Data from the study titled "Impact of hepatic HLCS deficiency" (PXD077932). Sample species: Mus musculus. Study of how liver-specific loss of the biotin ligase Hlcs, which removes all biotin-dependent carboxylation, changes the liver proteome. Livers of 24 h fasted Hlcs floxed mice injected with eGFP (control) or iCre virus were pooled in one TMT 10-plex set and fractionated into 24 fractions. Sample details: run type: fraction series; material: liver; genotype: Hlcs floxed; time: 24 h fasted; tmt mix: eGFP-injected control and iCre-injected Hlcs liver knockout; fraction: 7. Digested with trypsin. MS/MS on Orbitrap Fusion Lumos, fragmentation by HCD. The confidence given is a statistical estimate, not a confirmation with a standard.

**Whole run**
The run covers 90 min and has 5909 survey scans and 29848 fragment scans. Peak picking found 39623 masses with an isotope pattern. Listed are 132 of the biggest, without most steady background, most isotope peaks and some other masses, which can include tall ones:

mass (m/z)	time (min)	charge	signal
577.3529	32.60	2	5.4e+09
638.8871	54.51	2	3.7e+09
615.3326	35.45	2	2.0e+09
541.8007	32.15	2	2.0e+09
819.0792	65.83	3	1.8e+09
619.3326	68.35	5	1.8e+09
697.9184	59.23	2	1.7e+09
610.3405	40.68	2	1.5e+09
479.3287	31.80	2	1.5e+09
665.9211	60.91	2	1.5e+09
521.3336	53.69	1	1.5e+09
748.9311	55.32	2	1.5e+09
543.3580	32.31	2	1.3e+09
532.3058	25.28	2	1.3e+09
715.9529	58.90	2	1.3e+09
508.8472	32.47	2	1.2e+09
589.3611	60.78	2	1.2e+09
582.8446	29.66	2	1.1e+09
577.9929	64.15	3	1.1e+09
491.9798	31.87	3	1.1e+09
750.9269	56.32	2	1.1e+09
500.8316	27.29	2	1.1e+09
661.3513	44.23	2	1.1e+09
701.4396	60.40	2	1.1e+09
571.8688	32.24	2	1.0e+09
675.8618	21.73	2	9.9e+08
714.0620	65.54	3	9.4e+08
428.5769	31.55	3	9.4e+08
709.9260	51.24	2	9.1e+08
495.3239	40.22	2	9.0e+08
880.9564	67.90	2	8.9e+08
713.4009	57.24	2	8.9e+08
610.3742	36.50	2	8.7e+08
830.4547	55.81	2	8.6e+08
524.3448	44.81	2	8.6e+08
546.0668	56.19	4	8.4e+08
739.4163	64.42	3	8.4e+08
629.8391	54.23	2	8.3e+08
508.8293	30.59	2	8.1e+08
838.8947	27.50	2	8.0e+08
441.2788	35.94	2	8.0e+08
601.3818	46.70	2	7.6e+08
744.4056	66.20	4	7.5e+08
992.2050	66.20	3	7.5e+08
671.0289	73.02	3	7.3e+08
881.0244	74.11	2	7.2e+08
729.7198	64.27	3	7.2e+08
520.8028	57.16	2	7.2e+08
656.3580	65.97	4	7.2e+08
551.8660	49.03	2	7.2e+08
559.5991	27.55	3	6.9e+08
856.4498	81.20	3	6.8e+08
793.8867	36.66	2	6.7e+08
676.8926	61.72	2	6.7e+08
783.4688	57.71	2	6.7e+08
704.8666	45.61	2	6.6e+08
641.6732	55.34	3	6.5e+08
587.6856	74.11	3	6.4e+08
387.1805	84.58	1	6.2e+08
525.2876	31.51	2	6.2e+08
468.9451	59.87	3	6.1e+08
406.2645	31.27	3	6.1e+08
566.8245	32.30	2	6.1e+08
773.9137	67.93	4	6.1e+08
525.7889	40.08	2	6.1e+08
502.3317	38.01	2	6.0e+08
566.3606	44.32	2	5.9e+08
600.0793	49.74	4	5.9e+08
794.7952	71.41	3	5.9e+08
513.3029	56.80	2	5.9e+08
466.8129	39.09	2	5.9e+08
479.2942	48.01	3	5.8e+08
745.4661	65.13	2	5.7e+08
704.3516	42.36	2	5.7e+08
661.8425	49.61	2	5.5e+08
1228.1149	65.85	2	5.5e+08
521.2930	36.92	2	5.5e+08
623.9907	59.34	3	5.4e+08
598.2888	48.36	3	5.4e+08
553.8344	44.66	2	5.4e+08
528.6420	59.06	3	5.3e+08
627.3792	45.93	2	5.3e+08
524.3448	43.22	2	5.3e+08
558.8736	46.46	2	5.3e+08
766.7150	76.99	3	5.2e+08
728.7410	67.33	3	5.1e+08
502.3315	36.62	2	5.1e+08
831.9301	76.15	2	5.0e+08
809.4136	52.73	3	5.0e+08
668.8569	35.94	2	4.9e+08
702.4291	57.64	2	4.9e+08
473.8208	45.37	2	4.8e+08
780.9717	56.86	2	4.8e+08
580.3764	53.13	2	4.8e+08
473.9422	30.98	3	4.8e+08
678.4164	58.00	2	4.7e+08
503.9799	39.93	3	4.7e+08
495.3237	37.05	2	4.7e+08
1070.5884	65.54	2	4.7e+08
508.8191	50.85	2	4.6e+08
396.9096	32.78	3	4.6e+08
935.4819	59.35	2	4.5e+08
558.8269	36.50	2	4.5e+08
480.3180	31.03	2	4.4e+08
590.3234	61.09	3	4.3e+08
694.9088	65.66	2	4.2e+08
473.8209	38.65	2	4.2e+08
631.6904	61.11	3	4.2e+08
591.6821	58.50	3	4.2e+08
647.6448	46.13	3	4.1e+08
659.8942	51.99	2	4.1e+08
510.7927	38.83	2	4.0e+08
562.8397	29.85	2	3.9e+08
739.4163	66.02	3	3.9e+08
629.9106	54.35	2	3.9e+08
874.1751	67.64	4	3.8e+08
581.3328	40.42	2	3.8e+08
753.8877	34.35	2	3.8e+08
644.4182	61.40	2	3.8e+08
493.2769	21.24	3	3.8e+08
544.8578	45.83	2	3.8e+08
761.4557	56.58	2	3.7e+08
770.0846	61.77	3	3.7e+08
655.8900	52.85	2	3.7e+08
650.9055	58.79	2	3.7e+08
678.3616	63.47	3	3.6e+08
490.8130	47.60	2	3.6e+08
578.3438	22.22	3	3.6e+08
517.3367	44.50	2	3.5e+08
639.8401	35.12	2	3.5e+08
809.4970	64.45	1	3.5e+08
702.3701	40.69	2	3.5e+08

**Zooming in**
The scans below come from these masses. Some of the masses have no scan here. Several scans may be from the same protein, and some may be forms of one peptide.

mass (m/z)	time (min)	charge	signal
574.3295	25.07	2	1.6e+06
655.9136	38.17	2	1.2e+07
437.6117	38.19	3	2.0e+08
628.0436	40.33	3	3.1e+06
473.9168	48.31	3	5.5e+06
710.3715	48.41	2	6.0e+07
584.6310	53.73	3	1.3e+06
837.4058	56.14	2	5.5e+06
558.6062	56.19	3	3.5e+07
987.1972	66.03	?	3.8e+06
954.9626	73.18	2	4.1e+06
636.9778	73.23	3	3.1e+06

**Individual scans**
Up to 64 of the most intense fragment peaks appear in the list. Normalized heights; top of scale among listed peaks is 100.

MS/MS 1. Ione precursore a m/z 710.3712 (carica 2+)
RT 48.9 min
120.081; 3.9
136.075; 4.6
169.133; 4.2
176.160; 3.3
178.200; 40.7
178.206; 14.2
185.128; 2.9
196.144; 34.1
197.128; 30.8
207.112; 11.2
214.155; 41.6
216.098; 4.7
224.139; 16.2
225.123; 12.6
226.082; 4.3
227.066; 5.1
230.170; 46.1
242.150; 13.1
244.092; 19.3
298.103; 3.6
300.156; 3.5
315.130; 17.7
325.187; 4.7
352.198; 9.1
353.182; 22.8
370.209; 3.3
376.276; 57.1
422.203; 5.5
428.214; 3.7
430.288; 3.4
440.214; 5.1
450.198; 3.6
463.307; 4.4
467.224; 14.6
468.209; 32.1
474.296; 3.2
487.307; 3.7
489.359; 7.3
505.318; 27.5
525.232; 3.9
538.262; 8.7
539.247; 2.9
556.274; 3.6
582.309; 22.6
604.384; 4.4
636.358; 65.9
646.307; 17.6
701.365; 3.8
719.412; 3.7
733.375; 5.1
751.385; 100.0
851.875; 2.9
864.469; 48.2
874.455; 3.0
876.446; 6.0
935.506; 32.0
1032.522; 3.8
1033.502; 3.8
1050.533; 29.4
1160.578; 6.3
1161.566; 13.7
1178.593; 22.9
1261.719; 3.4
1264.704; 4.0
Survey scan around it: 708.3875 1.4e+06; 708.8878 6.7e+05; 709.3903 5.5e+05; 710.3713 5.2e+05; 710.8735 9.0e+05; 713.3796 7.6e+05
First choice: QIQDAIDMEK(tmt) (confidence 99%)
From: ATP synthase peripheral stalk subunit b, mitochondrial (Atp5pb, Q9CQQ7)
Fragment annotation:
120.081; 3.9 unassigned
136.075; 4.6 unassigned
169.133; 4.2 unassigned
176.160; 3.3 unassigned
178.200; 40.7 unassigned
178.206; 14.2 unassigned
185.128; 2.9 internal AI
196.144; 34.1 unassigned
197.128; 30.8 unassigned
207.112; 11.2 unassigned
214.155; 41.6 a(2)+
216.098; 4.7 internal QD-CO
224.139; 16.2 b(2)-H2O+
225.123; 12.6 b(2)-NH3+
226.082; 4.3 unassigned
227.066; 5.1 unassigned
230.170; 46.1 whole tag
242.150; 13.1 b(2)+
244.092; 19.3 internal QD
298.103; 3.6 unassigned
300.156; 3.5 internal DAI
315.130; 17.7 internal QDA
325.187; 4.7 unassigned
352.198; 9.1 b(3)-H2O+
353.182; 22.8 b(3)-NH3+
370.209; 3.3 b(3)+
376.276; 57.1 y(1)+
422.203; 5.5 unassigned
428.214; 3.7 internal IQDA
430.288; 3.4 unassigned
440.214; 5.1 unassigned
450.198; 3.6 unassigned
463.307; 4.4 unassigned
467.224; 14.6 b(4)-H2O+
468.209; 32.1 b(4)-NH3+
474.296; 3.2 unassigned
487.307; 3.7 y(2)-H2O+
489.359; 7.3 unassigned
505.318; 27.5 y(2)+
525.232; 3.9 unassigned
538.262; 8.7 b(5)-H2O+
539.247; 2.9 b(5)-NH3+
556.274; 3.6 b(5)+
582.309; 22.6 unassigned
604.384; 4.4 unassigned
636.358; 65.9 y(3)+
646.307; 17.6 unassigned
701.365; 3.8 prec-H2O++
719.412; 3.7 unassigned
733.375; 5.1 y(4)-H2O+
751.385; 100.0 y(4)+
851.875; 2.9 unassigned
864.469; 48.2 y(5)+
874.455; 3.0 unassigned
876.446; 6.0 unassigned
935.506; 32.0 y(6)+
1032.522; 3.8 y(7)-H2O+
1033.502; 3.8 y(7)-NH3+
1050.533; 29.4 y(7)+
1160.578; 6.3 y(8)-H2O+
1161.566; 13.7 y(8)-NH3+
1178.593; 22.9 y(8)+
1261.719; 3.4 unassigned
1264.704; 4.0 unassigned

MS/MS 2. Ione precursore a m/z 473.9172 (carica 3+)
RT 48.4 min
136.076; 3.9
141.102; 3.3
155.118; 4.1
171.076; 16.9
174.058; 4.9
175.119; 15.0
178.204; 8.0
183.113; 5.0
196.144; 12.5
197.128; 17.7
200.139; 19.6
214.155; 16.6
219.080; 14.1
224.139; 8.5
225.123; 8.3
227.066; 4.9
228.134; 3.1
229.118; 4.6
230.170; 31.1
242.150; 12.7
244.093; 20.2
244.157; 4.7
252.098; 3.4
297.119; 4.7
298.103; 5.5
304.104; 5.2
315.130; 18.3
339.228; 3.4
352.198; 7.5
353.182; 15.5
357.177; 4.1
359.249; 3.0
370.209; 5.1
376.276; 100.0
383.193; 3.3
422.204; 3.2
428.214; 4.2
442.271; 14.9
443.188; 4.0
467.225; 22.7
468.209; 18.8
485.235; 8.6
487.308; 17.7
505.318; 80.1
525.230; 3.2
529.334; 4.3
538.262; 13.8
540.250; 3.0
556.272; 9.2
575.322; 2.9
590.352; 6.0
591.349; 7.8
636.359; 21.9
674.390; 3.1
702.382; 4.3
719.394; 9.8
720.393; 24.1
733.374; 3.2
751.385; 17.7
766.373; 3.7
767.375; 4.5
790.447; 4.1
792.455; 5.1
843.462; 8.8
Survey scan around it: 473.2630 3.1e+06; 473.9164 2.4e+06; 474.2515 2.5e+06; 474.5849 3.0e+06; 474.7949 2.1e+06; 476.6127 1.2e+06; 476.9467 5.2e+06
The same neutral mass as scan 1, in a different charge state. Shared peaks include scan 1's b(2)+, b(3)+, b(5)+, y(1)+, y(2)+, y(3)+ and y(4)+.
First choice: QIQDAIDMEK(tmt) (confidence 99%)
From: ATP synthase peripheral stalk subunit b, mitochondrial (Atp5pb, Q9CQQ7)
Fragment annotation:
136.076; 3.9 unassigned
141.102; 3.3 unassigned
155.118; 4.1 unassigned
171.076; 16.9 unassigned
174.058; 4.9 unassigned
175.119; 15.0 unassigned
178.204; 8.0 unassigned
183.113; 5.0 unassigned
196.144; 12.5 unassigned
197.128; 17.7 unassigned
200.139; 19.6 unassigned
214.155; 16.6 a(2)+
219.080; 14.1 unassigned
224.139; 8.5 b(2)-H2O+
225.123; 8.3 b(2)-NH3+
227.066; 4.9 unassigned
228.134; 3.1 unassigned
229.118; 4.6 internal ID
230.170; 31.1 whole tag
242.150; 12.7 b(2)+
244.093; 20.2 internal QD
244.157; 4.7 y(2)-H2O++
252.098; 3.4 unassigned
297.119; 4.7 unassigned
298.103; 5.5 unassigned
304.104; 5.2 unassigned
315.130; 18.3 internal QDA
339.228; 3.4 unassigned
352.198; 7.5 b(3)-H2O+
353.182; 15.5 b(3)-NH3+
357.177; 4.1 internal IQD
359.249; 3.0 y(1)-NH3+
370.209; 5.1 b(3)+
376.276; 100.0 y(1)+
383.193; 3.3 unassigned
422.204; 3.2 unassigned
428.214; 4.2 internal IQDA
442.271; 14.9 unassigned
443.188; 4.0 unassigned
467.225; 22.7 b(4)-H2O+
468.209; 18.8 b(4)-NH3+
485.235; 8.6 b(4)+
487.308; 17.7 y(2)-H2O+
505.318; 80.1 y(2)+
525.230; 3.2 unassigned
529.334; 4.3 unassigned
538.262; 13.8 b(5)-H2O+
540.250; 3.0 unassigned
556.272; 9.2 b(5)+
575.322; 2.9 unassigned
590.352; 6.0 unassigned
591.349; 7.8 unassigned
636.359; 21.9 y(3)+
674.390; 3.1 unassigned
702.382; 4.3 unassigned
719.394; 9.8 unassigned
720.393; 24.1 unassigned
733.374; 3.2 y(4)-H2O+
751.385; 17.7 y(4)+
766.373; 3.7 b(7)-H2O+
767.375; 4.5 unassigned
790.447; 4.1 unassigned
792.455; 5.1 unassigned
843.462; 8.8 unassigned

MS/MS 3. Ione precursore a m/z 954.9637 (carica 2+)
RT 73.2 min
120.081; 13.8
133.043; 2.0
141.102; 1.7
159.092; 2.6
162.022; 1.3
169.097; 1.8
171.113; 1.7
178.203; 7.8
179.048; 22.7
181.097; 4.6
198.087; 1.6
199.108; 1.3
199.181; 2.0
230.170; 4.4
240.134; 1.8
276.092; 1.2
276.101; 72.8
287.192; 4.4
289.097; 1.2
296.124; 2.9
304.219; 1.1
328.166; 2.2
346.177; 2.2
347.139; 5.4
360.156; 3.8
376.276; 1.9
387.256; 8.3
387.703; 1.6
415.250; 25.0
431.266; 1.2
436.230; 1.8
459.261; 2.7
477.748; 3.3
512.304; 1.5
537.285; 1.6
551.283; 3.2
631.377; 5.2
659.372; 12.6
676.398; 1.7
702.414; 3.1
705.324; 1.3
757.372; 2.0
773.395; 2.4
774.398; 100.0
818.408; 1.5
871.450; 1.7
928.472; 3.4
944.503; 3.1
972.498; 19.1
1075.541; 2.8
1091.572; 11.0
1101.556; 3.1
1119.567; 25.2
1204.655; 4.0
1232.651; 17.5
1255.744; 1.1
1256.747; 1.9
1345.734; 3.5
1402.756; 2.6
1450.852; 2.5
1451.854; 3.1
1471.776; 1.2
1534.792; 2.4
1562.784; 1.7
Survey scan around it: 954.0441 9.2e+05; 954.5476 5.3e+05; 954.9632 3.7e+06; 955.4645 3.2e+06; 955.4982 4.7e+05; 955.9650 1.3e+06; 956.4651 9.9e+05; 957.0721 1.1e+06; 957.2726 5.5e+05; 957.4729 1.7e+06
First choice: (tmt)-GQPFDPTFLIGC(cam)APC(cam) (confidence 99%)
From: Cytochrome P450 2E1 (Cyp2e1, Q05421)
Fragment annotation:
120.081; 13.8 Imm-F
133.043; 2.0 Imm-C(cam)
141.102; 1.7 internal AP-CO
159.092; 2.6 unassigned
162.022; 1.3 unassigned
169.097; 1.8 internal AP
171.113; 1.7 internal IG
178.203; 7.8 unassigned
179.048; 22.7 y(1)+
181.097; 4.6 internal PT-H2O
198.087; 1.6 unassigned
199.108; 1.3 internal PT
199.181; 2.0 unassigned
230.170; 4.4 whole tag
240.134; 1.8 unassigned
276.092; 1.2 unassigned
276.101; 72.8 y(2)+
287.192; 4.4 b(1)+
289.097; 1.2 internal GC(cam)A
296.124; 2.9 unassigned
304.219; 1.1 unassigned
328.166; 2.2 internal PTF-H2O
346.177; 2.2 internal PTF
347.139; 5.4 y(3)+
360.156; 3.8 internal PFD
376.276; 1.9 unassigned
387.256; 8.3 a(2)+
387.703; 1.6 unassigned
415.250; 25.0 b(2)+
431.266; 1.2 internal FLIG
436.230; 1.8 unassigned
459.261; 2.7 internal PTFL
477.748; 3.3 unassigned
512.304; 1.5 b(3)+
537.285; 1.6 unassigned
551.283; 3.2 unassigned
631.377; 5.2 a(4)+
659.372; 12.6 b(4)+
676.398; 1.7 unassigned
702.414; 3.1 unassigned
705.324; 1.3 internal PFDPTF
757.372; 2.0 b(5)-NH3+
773.395; 2.4 unassigned
774.398; 100.0 b(5)+
818.408; 1.5 unassigned
871.450; 1.7 b(6)+
928.472; 3.4 unassigned
944.503; 3.1 a(7)+
972.498; 19.1 b(7)+
1075.541; 2.8 unassigned
1091.572; 11.0 a(8)+
1101.556; 3.1 b(8)-H2O+
1119.567; 25.2 b(8)+
1204.655; 4.0 a(9)+
1232.651; 17.5 b(9)+
1255.744; 1.1 unassigned
1256.747; 1.9 unassigned
1345.734; 3.5 b(10)+
1402.756; 2.6 b(11)+
1450.852; 2.5 unassigned
1451.854; 3.1 unassigned
1471.776; 1.2 unassigned
1534.792; 2.4 a(12)+
1562.784; 1.7 b(12)+

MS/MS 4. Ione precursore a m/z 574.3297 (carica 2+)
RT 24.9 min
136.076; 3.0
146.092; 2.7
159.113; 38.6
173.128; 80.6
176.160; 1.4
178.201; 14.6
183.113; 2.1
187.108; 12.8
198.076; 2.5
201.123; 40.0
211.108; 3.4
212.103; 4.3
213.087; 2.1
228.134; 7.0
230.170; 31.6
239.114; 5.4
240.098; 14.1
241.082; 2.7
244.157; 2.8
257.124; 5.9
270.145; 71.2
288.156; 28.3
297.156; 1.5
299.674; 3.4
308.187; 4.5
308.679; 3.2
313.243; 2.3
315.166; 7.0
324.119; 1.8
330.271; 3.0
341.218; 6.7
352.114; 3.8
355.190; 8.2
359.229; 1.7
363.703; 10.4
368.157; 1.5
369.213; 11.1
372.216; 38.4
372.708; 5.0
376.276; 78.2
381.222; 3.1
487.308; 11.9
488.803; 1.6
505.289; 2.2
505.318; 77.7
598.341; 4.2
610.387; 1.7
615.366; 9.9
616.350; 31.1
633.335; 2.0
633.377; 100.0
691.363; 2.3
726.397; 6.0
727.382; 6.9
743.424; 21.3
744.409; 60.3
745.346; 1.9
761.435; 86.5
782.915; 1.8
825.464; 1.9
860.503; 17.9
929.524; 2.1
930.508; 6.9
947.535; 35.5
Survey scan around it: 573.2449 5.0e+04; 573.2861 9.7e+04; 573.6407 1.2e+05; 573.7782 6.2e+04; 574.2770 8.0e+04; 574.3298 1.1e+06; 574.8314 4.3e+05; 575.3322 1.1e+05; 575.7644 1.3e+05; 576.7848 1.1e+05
First choice: SISVQQEK(tmt) (confidence 99%)
From: ATP synthase peripheral stalk subunit b, mitochondrial (Atp5pb, Q9CQQ7)
Fragment annotation:
136.076; 3.0 unassigned
146.092; 2.7 unassigned
159.113; 38.6 internal SV-CO
173.128; 80.6 a(2)+
176.160; 1.4 unassigned
178.201; 14.6 unassigned
183.113; 2.1 b(2)-H2O+
187.108; 12.8 internal SV
198.076; 2.5 unassigned
201.123; 40.0 b(2)+
211.108; 3.4 unassigned
212.103; 4.3 unassigned
213.087; 2.1 unassigned
228.134; 7.0 internal VQ
230.170; 31.6 whole tag
239.114; 5.4 unassigned
240.098; 14.1 unassigned
241.082; 2.7 unassigned
244.157; 2.8 unassigned
257.124; 5.9 internal QQ
270.145; 71.2 b(3)-H2O+
288.156; 28.3 b(3)+
297.156; 1.5 internal SVQ-H2O
299.674; 3.4 unassigned
308.187; 4.5 unassigned
308.679; 3.2 unassigned
313.243; 2.3 unassigned
315.166; 7.0 internal SVQ
324.119; 1.8 unassigned
330.271; 3.0 unassigned
341.218; 6.7 unassigned
352.114; 3.8 unassigned
355.190; 8.2 unassigned
359.229; 1.7 unassigned
363.703; 10.4 unassigned
368.157; 1.5 unassigned
369.213; 11.1 b(4)-H2O+
372.216; 38.4 y(4)-H2O++
372.708; 5.0 y(4)-NH3++
376.276; 78.2 y(1)+
381.222; 3.1 y(4)++
487.308; 11.9 y(2)-H2O+
488.803; 1.6 unassigned
505.289; 2.2 unassigned
505.318; 77.7 y(2)+
598.341; 4.2 unassigned
610.387; 1.7 unassigned
615.366; 9.9 y(3)-H2O+
616.350; 31.1 y(3)-NH3+
633.335; 2.0 unassigned
633.377; 100.0 y(3)+
691.363; 2.3 unassigned
726.397; 6.0 unassigned
727.382; 6.9 unassigned
743.424; 21.3 y(4)-H2O+
744.409; 60.3 y(4)-NH3+
745.346; 1.9 unassigned
761.435; 86.5 y(4)+
782.915; 1.8 unassigned
825.464; 1.9 unassigned
860.503; 17.9 y(5)+
929.524; 2.1 y(6)-H2O+
930.508; 6.9 y(6)-NH3+
947.535; 35.5 y(6)+

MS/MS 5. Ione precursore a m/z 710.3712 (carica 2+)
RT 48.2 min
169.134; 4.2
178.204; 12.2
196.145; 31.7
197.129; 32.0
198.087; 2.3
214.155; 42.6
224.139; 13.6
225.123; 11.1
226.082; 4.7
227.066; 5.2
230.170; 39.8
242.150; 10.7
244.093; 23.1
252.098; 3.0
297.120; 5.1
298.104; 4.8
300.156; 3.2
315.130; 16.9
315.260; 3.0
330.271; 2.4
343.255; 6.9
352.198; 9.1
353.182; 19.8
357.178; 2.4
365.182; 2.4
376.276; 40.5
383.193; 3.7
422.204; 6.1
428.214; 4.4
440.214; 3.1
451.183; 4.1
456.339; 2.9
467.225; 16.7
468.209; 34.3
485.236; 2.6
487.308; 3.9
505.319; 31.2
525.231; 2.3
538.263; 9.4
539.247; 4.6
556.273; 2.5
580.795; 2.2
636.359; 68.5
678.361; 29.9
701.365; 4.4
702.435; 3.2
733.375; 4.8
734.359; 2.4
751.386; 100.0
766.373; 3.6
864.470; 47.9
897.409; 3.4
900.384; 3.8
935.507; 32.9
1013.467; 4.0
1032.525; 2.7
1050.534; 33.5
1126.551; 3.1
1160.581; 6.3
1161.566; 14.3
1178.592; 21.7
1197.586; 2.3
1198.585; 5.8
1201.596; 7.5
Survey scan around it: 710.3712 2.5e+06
Same precursor as scan 1. The peaks in common include scan 1's y(1)+, y(2)+, y(3)+, y(4)+, y(5)+, y(6)+, y(7)+ and y(8)+.
First choice: QIQDAIDMEK(tmt) (confidence 99%)
From: ATP synthase peripheral stalk subunit b, mitochondrial (Atp5pb, Q9CQQ7)
Fragment annotation:
169.134; 4.2 unassigned
178.204; 12.2 unassigned
196.145; 31.7 unassigned
197.129; 32.0 unassigned
198.087; 2.3 unassigned
214.155; 42.6 a(2)+
224.139; 13.6 b(2)-H2O+
225.123; 11.1 b(2)-NH3+
226.082; 4.7 unassigned
227.066; 5.2 unassigned
230.170; 39.8 whole tag
242.150; 10.7 b(2)+
244.093; 23.1 internal QD
252.098; 3.0 unassigned
297.120; 5.1 unassigned
298.104; 4.8 unassigned
300.156; 3.2 internal DAI
315.130; 16.9 internal QDA
315.260; 3.0 unassigned
330.271; 2.4 unassigned
343.255; 6.9 unassigned
352.198; 9.1 b(3)-H2O+
353.182; 19.8 b(3)-NH3+
357.178; 2.4 internal IQD
365.182; 2.4 unassigned
376.276; 40.5 y(1)+
383.193; 3.7 unassigned
422.204; 6.1 unassigned
428.214; 4.4 internal IQDA
440.214; 3.1 unassigned
451.183; 4.1 unassigned
456.339; 2.9 unassigned
467.225; 16.7 b(4)-H2O+
468.209; 34.3 b(4)-NH3+
485.236; 2.6 b(4)+
487.308; 3.9 y(2)-H2O+
505.319; 31.2 y(2)+
525.231; 2.3 unassigned
538.263; 9.4 b(5)-H2O+
539.247; 4.6 b(5)-NH3+
556.273; 2.5 b(5)+
580.795; 2.2 y(8)-H2O++
636.359; 68.5 y(3)+
678.361; 29.9 unassigned
701.365; 4.4 prec-H2O++
702.435; 3.2 unassigned
733.375; 4.8 y(4)-H2O+
734.359; 2.4 y(4)-NH3+
751.386; 100.0 y(4)+
766.373; 3.6 b(7)-H2O+
864.470; 47.9 y(5)+
897.409; 3.4 b(8)-H2O+
900.384; 3.8 unassigned
935.507; 32.9 y(6)+
1013.467; 4.0 unassigned
1032.525; 2.7 y(7)-H2O+
1050.534; 33.5 y(7)+
1126.551; 3.1 unassigned
1160.581; 6.3 y(8)-H2O+
1161.566; 14.3 y(8)-NH3+
1178.592; 21.7 y(8)+
1197.586; 2.3 unassigned
1198.585; 5.8 unassigned
1201.596; 7.5 unassigned

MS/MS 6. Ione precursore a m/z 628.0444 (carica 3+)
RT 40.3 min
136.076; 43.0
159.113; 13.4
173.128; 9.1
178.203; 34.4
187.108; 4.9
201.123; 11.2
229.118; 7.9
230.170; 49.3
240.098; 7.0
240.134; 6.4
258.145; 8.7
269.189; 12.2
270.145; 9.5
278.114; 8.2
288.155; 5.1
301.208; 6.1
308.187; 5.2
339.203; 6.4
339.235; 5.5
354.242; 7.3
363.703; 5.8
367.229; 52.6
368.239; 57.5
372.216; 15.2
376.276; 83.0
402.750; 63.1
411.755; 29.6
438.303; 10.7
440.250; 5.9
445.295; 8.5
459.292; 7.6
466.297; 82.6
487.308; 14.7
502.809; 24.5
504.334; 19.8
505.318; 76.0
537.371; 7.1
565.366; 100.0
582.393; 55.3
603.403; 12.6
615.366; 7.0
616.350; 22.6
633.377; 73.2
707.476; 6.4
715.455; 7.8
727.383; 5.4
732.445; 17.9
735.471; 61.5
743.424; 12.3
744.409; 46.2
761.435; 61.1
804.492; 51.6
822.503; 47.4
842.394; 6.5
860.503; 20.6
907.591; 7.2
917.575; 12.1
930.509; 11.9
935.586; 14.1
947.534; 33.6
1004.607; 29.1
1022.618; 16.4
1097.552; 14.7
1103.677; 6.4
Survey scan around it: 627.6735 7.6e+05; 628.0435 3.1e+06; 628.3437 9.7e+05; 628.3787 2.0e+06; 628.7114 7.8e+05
Compared with scan 4, the neutral mass is about 734.47 Da heavier. Shared peaks include that scan's y(1)+, y(2)+, y(3)+, y(4)+, y(5)+ and y(6)+. Shifted by that mass: that scan's b(2)+ to 935.586 (b(6)+ here), b(3)+ to 1022.618 (b(7)+ here).
First choice: (tmt)-HVVK(ac)SISVQQEK(tmt) (confidence 90%)
From: ATP synthase peripheral stalk subunit b, mitochondrial (Atp5pb, Q9CQQ7)
Fragment annotation:
136.076; 43.0 unassigned
159.113; 13.4 internal SV-CO
173.128; 9.1 internal SI-CO
178.203; 34.4 unassigned
187.108; 4.9 internal SV
201.123; 11.2 internal SI
229.118; 7.9 unassigned
230.170; 49.3 whole tag
240.098; 7.0 unassigned
240.134; 6.4 internal K(ac)S-H2O
258.145; 8.7 internal K(ac)S
269.189; 12.2 unassigned
270.145; 9.5 internal SIS-H2O
278.114; 8.2 unassigned
288.155; 5.1 internal SIS
301.208; 6.1 unassigned
308.187; 5.2 y(3)-H2O++
339.203; 6.4 unassigned
339.235; 5.5 a(1)+
354.242; 7.3 unassigned
363.703; 5.8 unassigned
367.229; 52.6 b(1)+
368.239; 57.5 b(4)++
372.216; 15.2 y(4)-H2O++
376.276; 83.0 y(1)+
402.750; 63.1 b(5)-H2O++
411.755; 29.6 b(5)++
438.303; 10.7 a(2)+
440.250; 5.9 unassigned
445.295; 8.5 unassigned
459.292; 7.6 b(6)-H2O++
466.297; 82.6 b(2)+
487.308; 14.7 y(2)-H2O+
502.809; 24.5 b(7)-H2O++
504.334; 19.8 unassigned
505.318; 76.0 y(2)+
537.371; 7.1 a(3)+
565.366; 100.0 b(3)+
582.393; 55.3 unassigned
603.403; 12.6 unassigned
615.366; 7.0 y(3)-H2O+
616.350; 22.6 y(3)-NH3+
633.377; 73.2 y(3)+
707.476; 6.4 a(4)+
715.455; 7.8 unassigned
727.383; 5.4 unassigned
732.445; 17.9 unassigned
735.471; 61.5 b(4)+
743.424; 12.3 y(4)-H2O+
744.409; 46.2 y(4)-NH3+
761.435; 61.1 y(4)+
804.492; 51.6 b(5)-H2O+
822.503; 47.4 b(5)+
842.394; 6.5 unassigned
860.503; 20.6 y(5)+
907.591; 7.2 a(6)+
917.575; 12.1 b(6)-H2O+
930.509; 11.9 y(6)-NH3+
935.586; 14.1 b(6)+
947.534; 33.6 y(6)+
1004.607; 29.1 b(7)-H2O+
1022.618; 16.4 b(7)+
1097.552; 14.7 unassigned
1103.677; 6.4 b(8)-H2O+

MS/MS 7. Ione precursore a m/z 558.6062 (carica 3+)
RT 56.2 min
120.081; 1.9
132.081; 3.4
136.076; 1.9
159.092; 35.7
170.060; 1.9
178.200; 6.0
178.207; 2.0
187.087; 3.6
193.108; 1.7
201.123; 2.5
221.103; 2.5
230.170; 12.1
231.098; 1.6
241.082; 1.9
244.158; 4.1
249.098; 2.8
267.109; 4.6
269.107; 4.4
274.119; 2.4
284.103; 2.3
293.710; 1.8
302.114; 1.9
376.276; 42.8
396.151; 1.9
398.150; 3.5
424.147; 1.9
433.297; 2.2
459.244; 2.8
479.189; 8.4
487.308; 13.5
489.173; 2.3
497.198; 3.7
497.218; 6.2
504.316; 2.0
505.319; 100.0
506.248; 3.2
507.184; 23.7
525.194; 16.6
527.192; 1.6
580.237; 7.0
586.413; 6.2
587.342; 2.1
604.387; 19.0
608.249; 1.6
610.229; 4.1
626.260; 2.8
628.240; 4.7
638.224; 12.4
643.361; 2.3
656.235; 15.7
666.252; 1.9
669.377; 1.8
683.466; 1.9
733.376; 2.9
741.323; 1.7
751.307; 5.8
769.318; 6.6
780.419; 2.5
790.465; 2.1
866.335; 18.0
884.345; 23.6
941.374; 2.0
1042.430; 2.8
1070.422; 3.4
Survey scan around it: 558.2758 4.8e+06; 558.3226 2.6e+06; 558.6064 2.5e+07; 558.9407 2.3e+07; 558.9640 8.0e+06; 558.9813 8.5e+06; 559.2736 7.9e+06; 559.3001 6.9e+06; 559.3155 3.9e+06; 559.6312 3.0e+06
First choice: EEEHMIDWVEK(tmt) (confidence 99%)
From: ATP synthase peripheral stalk subunit b, mitochondrial (Atp5pb, Q9CQQ7)
Fragment annotation:
120.081; 1.9 unassigned
132.081; 3.4 unassigned
136.076; 1.9 unassigned
159.092; 35.7 Imm-W
170.060; 1.9 unassigned
178.200; 6.0 unassigned
178.207; 2.0 unassigned
187.087; 3.6 unassigned
193.108; 1.7 unassigned
201.123; 2.5 unassigned
221.103; 2.5 unassigned
230.170; 12.1 whole tag
231.098; 1.6 a(2)+
241.082; 1.9 b(2)-H2O+
244.158; 4.1 y(2)-H2O++
249.098; 2.8 internal EH-H2O
267.109; 4.6 internal EH
269.107; 4.4 internal HM
274.119; 2.4 internal DW-CO
284.103; 2.3 unassigned
293.710; 1.8 unassigned
302.114; 1.9 internal DW
376.276; 42.8 y(1)+
396.151; 1.9 internal EEH
398.150; 3.5 internal EHM
424.147; 1.9 unassigned
433.297; 2.2 unassigned
459.244; 2.8 unassigned
479.189; 8.4 unassigned
487.308; 13.5 y(2)-H2O+
489.173; 2.3 unassigned
497.198; 3.7 a(4)+
497.218; 6.2 internal HMID
504.316; 2.0 unassigned
505.319; 100.0 y(2)+
506.248; 3.2 unassigned
507.184; 23.7 b(4)-H2O+
525.194; 16.6 b(4)+
527.192; 1.6 internal EEHM
580.237; 7.0 unassigned
586.413; 6.2 unassigned
587.342; 2.1 unassigned
604.387; 19.0 y(3)+
608.249; 1.6 unassigned
610.229; 4.1 unassigned
626.260; 2.8 unassigned
628.240; 4.7 a(5)+
638.224; 12.4 b(5)-H2O+
643.361; 2.3 unassigned
656.235; 15.7 b(5)+
666.252; 1.9 unassigned
669.377; 1.8 unassigned
683.466; 1.9 unassigned
733.376; 2.9 unassigned
741.323; 1.7 a(6)+
751.307; 5.8 b(6)-H2O+
769.318; 6.6 b(6)+
780.419; 2.5 unassigned
790.465; 2.1 y(4)+
866.335; 18.0 b(7)-H2O+
884.345; 23.6 b(7)+
941.374; 2.0 unassigned
1042.430; 2.8 a(8)+
1070.422; 3.4 b(8)+

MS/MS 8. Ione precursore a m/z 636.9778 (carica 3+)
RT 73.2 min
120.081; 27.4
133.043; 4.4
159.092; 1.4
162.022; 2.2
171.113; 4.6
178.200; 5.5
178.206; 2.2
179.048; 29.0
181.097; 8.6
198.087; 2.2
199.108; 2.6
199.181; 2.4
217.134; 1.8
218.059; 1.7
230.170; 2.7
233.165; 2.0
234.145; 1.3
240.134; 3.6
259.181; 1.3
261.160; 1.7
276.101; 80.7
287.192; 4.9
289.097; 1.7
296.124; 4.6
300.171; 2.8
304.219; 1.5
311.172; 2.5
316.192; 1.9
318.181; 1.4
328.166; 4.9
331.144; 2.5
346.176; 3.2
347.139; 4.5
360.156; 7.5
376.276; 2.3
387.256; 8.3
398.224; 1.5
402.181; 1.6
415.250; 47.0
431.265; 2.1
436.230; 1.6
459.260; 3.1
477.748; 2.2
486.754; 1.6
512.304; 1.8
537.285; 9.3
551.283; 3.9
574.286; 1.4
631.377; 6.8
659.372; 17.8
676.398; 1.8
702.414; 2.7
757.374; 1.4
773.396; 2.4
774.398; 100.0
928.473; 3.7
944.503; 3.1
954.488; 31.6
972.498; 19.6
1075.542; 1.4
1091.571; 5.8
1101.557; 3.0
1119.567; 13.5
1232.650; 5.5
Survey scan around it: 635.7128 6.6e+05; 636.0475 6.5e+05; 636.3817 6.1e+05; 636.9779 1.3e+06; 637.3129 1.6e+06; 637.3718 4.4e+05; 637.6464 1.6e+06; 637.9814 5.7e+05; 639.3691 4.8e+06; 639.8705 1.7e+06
Same neutral mass as scan 3, in a different charge state and at about the same time. The peaks in common include scan 3's b(4)+, b(5)+, b(7)+, b(8)+, b(9)+, y(1)+, y(2)+ and y(3)+.
First choice: (tmt)-GQPFDPTFLIGC(cam)APC(cam) (confidence 99%)
From: Cytochrome P450 2E1 (Cyp2e1, Q05421)
Fragment annotation:
120.081; 27.4 Imm-F
133.043; 4.4 Imm-C(cam)
159.092; 1.4 unassigned
162.022; 2.2 unassigned
171.113; 4.6 internal IG
178.200; 5.5 unassigned
178.206; 2.2 unassigned
179.048; 29.0 y(1)+
181.097; 8.6 internal PT-H2O
198.087; 2.2 unassigned
199.108; 2.6 internal PT
199.181; 2.4 unassigned
217.134; 1.8 unassigned
218.059; 1.7 internal GC(cam)
230.170; 2.7 whole tag
233.165; 2.0 internal FL-CO
234.145; 1.3 unassigned
240.134; 3.6 unassigned
259.181; 1.3 unassigned
261.160; 1.7 internal FL
276.101; 80.7 y(2)+
287.192; 4.9 b(1)+
289.097; 1.7 internal GC(cam)A
296.124; 4.6 unassigned
300.171; 2.8 unassigned
304.219; 1.5 unassigned
311.172; 2.5 unassigned
316.192; 1.9 unassigned
318.181; 1.4 unassigned
328.166; 4.9 internal PTF-H2O
331.144; 2.5 internal IGC(cam)
346.176; 3.2 internal PTF
347.139; 4.5 y(3)+
360.156; 7.5 internal PFD
376.276; 2.3 unassigned
387.256; 8.3 a(2)+
398.224; 1.5 b(2)-NH3+
402.181; 1.6 internal IGC(cam)A
415.250; 47.0 b(2)+
431.265; 2.1 internal FLIG
436.230; 1.6 unassigned
459.260; 3.1 internal PTFL
477.748; 2.2 unassigned
486.754; 1.6 unassigned
512.304; 1.8 b(3)+
537.285; 9.3 unassigned
551.283; 3.9 unassigned
574.286; 1.4 unassigned
631.377; 6.8 a(4)+
659.372; 17.8 b(4)+
676.398; 1.8 unassigned
702.414; 2.7 unassigned
757.374; 1.4 b(5)-NH3+
773.396; 2.4 unassigned
774.398; 100.0 b(5)+
928.473; 3.7 unassigned
944.503; 3.1 a(7)+
954.488; 31.6 b(7)-H2O+
972.498; 19.6 b(7)+
1075.542; 1.4 unassigned
1091.571; 5.8 a(8)+
1101.557; 3.0 b(8)-H2O+
1119.567; 13.5 b(8)+
1232.650; 5.5 b(9)+

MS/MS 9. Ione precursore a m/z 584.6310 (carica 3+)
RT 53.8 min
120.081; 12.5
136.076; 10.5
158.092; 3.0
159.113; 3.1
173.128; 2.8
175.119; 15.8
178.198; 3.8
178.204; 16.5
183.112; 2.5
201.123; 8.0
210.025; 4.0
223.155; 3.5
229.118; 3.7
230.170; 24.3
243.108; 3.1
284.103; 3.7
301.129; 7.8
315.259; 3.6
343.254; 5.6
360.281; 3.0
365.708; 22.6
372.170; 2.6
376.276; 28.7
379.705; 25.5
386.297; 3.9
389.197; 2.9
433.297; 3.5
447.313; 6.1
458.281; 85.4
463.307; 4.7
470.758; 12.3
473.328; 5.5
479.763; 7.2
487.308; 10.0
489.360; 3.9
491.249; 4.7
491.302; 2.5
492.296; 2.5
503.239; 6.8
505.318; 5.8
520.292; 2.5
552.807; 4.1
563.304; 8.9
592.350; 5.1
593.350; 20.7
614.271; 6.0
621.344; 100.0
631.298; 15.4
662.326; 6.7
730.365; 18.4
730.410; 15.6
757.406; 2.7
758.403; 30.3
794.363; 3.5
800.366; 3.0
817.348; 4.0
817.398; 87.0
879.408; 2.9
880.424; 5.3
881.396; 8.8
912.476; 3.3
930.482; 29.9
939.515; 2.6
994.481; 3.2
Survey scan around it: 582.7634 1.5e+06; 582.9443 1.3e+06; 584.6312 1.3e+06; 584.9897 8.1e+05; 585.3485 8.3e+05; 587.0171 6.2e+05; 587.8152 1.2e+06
First choice: (tmt)-LDYHISVQNM(ox)MR (confidence 65%) or (tmt)-LDYHISVQNMM(ox)R (confidence 35%)
The fragments leave the site open.
From: ATP synthase peripheral stalk subunit b, mitochondrial (Atp5pb, Q9CQQ7)
Fragment annotation for the leading candidate:
120.081; 12.5 unassigned
136.076; 10.5 Imm-Y
158.092; 3.0 y(1)-NH3+
159.113; 3.1 unassigned
173.128; 2.8 internal IS-CO
175.119; 15.8 y(1)+
178.198; 3.8 unassigned
178.204; 16.5 unassigned
183.112; 2.5 internal IS-H2O
201.123; 8.0 internal IS
210.025; 4.0 unassigned
223.155; 3.5 unassigned
229.118; 3.7 unassigned
230.170; 24.3 whole tag
243.108; 3.1 internal QN
284.103; 3.7 unassigned
301.129; 7.8 internal YH
315.259; 3.6 a(1)+
343.254; 5.6 b(1)+
360.281; 3.0 unassigned
365.708; 22.6 unassigned
372.170; 2.6 unassigned
376.276; 28.7 unassigned
379.705; 25.5 b(4)++
386.297; 3.9 unassigned
389.197; 2.9 y(3)-CH4SO+
433.297; 3.5 unassigned
447.313; 6.1 unassigned
458.281; 85.4 b(2)+
463.307; 4.7 unassigned
470.758; 12.3 b(6)-H2O++
473.328; 5.5 unassigned
479.763; 7.2 b(6)++
487.308; 10.0 unassigned
489.360; 3.9 unassigned
491.249; 4.7 unassigned
491.302; 2.5 unassigned
492.296; 2.5 unassigned
503.239; 6.8 y(4)-CH4SO+
505.318; 5.8 unassigned
520.292; 2.5 b(7)-H2O++
552.807; 4.1 unassigned
563.304; 8.9 unassigned
592.350; 5.1 unassigned
593.350; 20.7 a(3)+
614.271; 6.0 unassigned
621.344; 100.0 b(3)+
631.298; 15.4 y(5)-CH4SO+
662.326; 6.7 unassigned
730.365; 18.4 y(6)-CH4SO+
730.410; 15.6 a(4)+
757.406; 2.7 unassigned
758.403; 30.3 b(4)+
794.363; 3.5 y(6)+
800.366; 3.0 unassigned
817.348; 4.0 unassigned
817.398; 87.0 y(7)-CH4SO+
879.408; 2.9 unassigned
880.424; 5.3 unassigned
881.396; 8.8 y(7)+
912.476; 3.3 unassigned
930.482; 29.9 y(8)-CH4SO+
939.515; 2.6 unassigned
994.481; 3.2 y(8)+

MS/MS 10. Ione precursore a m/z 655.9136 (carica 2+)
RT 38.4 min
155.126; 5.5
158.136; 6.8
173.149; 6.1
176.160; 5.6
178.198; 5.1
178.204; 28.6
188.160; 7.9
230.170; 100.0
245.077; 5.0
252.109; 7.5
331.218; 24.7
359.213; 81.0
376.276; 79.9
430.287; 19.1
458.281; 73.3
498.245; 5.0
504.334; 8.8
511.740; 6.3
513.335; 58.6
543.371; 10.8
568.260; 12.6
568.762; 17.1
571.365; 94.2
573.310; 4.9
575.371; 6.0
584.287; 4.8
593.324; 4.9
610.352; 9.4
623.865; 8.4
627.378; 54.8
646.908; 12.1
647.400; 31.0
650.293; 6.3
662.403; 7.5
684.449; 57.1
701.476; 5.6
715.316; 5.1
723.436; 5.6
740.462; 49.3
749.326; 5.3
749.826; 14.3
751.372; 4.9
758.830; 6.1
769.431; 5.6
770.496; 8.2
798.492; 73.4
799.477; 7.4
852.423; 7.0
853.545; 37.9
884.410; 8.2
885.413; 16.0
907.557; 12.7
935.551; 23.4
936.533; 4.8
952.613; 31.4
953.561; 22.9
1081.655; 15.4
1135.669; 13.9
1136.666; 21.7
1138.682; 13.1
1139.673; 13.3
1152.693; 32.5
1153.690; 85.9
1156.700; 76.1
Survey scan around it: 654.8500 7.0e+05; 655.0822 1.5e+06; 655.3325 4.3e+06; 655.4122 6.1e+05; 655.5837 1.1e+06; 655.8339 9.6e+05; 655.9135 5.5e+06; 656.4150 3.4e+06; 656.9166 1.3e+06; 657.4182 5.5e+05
First choice: (tmt)-EVLLNHK(tmt) (confidence 99%)
From: Cytochrome P450 2E1 (Cyp2e1, Q05421)
Fragment annotation:
155.126; 5.5 unassigned
158.136; 6.8 unassigned
173.149; 6.1 unassigned
176.160; 5.6 unassigned
178.198; 5.1 unassigned
178.204; 28.6 unassigned
188.160; 7.9 unassigned
230.170; 100.0 whole tag
245.077; 5.0 unassigned
252.109; 7.5 internal NH
331.218; 24.7 a(1)+
359.213; 81.0 b(1)+
376.276; 79.9 y(1)+
430.287; 19.1 a(2)+
458.281; 73.3 b(2)+
498.245; 5.0 unassigned
504.334; 8.8 unassigned
511.740; 6.3 unassigned
513.335; 58.6 y(2)+
543.371; 10.8 a(3)+
568.260; 12.6 unassigned
568.762; 17.1 unassigned
571.365; 94.2 b(3)+
573.310; 4.9 unassigned
575.371; 6.0 unassigned
584.287; 4.8 unassigned
593.324; 4.9 unassigned
610.352; 9.4 y(3)-NH3+
623.865; 8.4 unassigned
627.378; 54.8 y(3)+
646.908; 12.1 prec-H2O++
647.400; 31.0 prec-NH3++
650.293; 6.3 unassigned
662.403; 7.5 unassigned
684.449; 57.1 b(4)+
701.476; 5.6 unassigned
715.316; 5.1 unassigned
723.436; 5.6 y(4)-NH3+
740.462; 49.3 y(4)+
749.326; 5.3 unassigned
749.826; 14.3 unassigned
751.372; 4.9 unassigned
758.830; 6.1 unassigned
769.431; 5.6 unassigned
770.496; 8.2 a(5)+
798.492; 73.4 b(5)+
799.477; 7.4 unassigned
852.423; 7.0 unassigned
853.545; 37.9 y(5)+
884.410; 8.2 unassigned
885.413; 16.0 unassigned
907.557; 12.7 a(6)+
935.551; 23.4 b(6)+
936.533; 4.8 unassigned
952.613; 31.4 y(6)+
953.561; 22.9 unassigned
1081.655; 15.4 unassigned
1135.669; 13.9 unassigned
1136.666; 21.7 unassigned
1138.682; 13.1 unassigned
1139.673; 13.3 unassigned
1152.693; 32.5 unassigned
1153.690; 85.9 unassigned
1156.700; 76.1 unassigned

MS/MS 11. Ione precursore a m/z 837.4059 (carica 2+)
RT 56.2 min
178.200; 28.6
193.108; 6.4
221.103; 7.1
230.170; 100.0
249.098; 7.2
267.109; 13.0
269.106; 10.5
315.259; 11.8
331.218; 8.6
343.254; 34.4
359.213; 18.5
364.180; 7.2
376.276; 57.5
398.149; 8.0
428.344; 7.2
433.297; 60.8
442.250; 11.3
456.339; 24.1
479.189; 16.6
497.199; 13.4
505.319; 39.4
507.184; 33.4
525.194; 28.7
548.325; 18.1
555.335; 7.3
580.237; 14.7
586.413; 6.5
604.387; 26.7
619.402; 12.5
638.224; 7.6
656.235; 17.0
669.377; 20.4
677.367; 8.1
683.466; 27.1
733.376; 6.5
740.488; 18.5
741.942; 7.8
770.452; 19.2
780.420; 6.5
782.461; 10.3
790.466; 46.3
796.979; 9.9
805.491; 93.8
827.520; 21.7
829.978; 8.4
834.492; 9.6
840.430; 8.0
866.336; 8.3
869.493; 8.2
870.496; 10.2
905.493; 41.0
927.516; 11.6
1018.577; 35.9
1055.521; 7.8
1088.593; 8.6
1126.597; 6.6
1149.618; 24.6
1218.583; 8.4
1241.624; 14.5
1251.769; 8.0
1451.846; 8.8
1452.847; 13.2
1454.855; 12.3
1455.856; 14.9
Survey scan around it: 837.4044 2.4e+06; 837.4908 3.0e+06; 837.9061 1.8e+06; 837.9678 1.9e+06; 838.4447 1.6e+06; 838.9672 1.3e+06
The same neutral mass as scan 7, in a different charge state and at about the same time. Recurring here: that scan's b(4)+, b(5)+, y(1)+, y(2)+, y(3)+ and y(4)+.
First choice: EEEHMIDWVEK(tmt) (confidence 99%)
From: ATP synthase peripheral stalk subunit b, mitochondrial (Atp5pb, Q9CQQ7)
Fragment annotation:
178.200; 28.6 unassigned
193.108; 6.4 unassigned
221.103; 7.1 unassigned
230.170; 100.0 whole tag
249.098; 7.2 unassigned
267.109; 13.0 unassigned
269.106; 10.5 unassigned
315.259; 11.8 unassigned
331.218; 8.6 unassigned
343.254; 34.4 unassigned
359.213; 18.5 unassigned
364.180; 7.2 unassigned
376.276; 57.5 y(1)+
398.149; 8.0 internal EHM
428.344; 7.2 unassigned
433.297; 60.8 unassigned
442.250; 11.3 unassigned
456.339; 24.1 unassigned
479.189; 16.6 unassigned
497.199; 13.4 a(4)+
505.319; 39.4 y(2)+
507.184; 33.4 b(4)-H2O+
525.194; 28.7 b(4)+
548.325; 18.1 unassigned
555.335; 7.3 unassigned
580.237; 14.7 unassigned
586.413; 6.5 unassigned
604.387; 26.7 y(3)+
619.402; 12.5 unassigned
638.224; 7.6 b(5)-H2O+
656.235; 17.0 b(5)+
669.377; 20.4 unassigned
677.367; 8.1 unassigned
683.466; 27.1 unassigned
733.376; 6.5 unassigned
740.488; 18.5 unassigned
741.942; 7.8 unassigned
770.452; 19.2 unassigned
780.420; 6.5 unassigned
782.461; 10.3 unassigned
790.466; 46.3 y(4)+
796.979; 9.9 unassigned
805.491; 93.8 unassigned
827.520; 21.7 unassigned
829.978; 8.4 unassigned
834.492; 9.6 unassigned
840.430; 8.0 unassigned
866.336; 8.3 b(7)-H2O+
869.493; 8.2 unassigned
870.496; 10.2 unassigned
905.493; 41.0 y(5)+
927.516; 11.6 unassigned
1018.577; 35.9 y(6)+
1055.521; 7.8 unassigned
1088.593; 8.6 unassigned
1126.597; 6.6 unassigned
1149.618; 24.6 y(7)+
1218.583; 8.4 unassigned
1241.624; 14.5 unassigned
1251.769; 8.0 unassigned
1451.846; 8.8 unassigned
1452.847; 13.2 unassigned
1454.855; 12.3 unassigned
1455.856; 14.9 unassigned

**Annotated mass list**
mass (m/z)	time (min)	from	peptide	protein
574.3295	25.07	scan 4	SISVQQEK(tmt)	Atp5pb
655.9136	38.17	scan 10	(tmt)-EVLLNHK(tmt)	Cyp2e1
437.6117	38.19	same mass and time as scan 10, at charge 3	(tmt)-EVLLNHK(tmt)	Cyp2e1
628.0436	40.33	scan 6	(tmt)-HVVK(ac)SISVQQEK(tmt)	Atp5pb
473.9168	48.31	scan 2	QIQDAIDMEK(tmt)	Atp5pb
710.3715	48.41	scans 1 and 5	QIQDAIDMEK(tmt)	Atp5pb
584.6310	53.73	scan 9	(tmt)-LDYHISVQNM(ox)MR (site uncertain)	Atp5pb
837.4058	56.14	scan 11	EEEHMIDWVEK(tmt)	Atp5pb
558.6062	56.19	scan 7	EEEHMIDWVEK(tmt)	Atp5pb
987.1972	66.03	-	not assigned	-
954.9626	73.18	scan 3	(tmt)-GQPFDPTFLIGC(cam)APC(cam)	Cyp2e1
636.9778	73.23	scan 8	(tmt)-GQPFDPTFLIGC(cam)APC(cam)	Cyp2e1

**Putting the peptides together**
- Scans 1, 2, 4, 5, 6, 7, 9 and 11: 5 peptides of ATP synthase peripheral stalk subunit b, mitochondrial (Atp5pb, Q9CQQ7). These scans cover residues 145-154, 197-208 and 211-233 of its 256 residues.
- Scans 3, 8 and 10: 2 peptides of Cytochrome P450 2E1 (Cyp2e1, Q05421). These scans cover residues 88-94 and 163-177 of its 493 residues.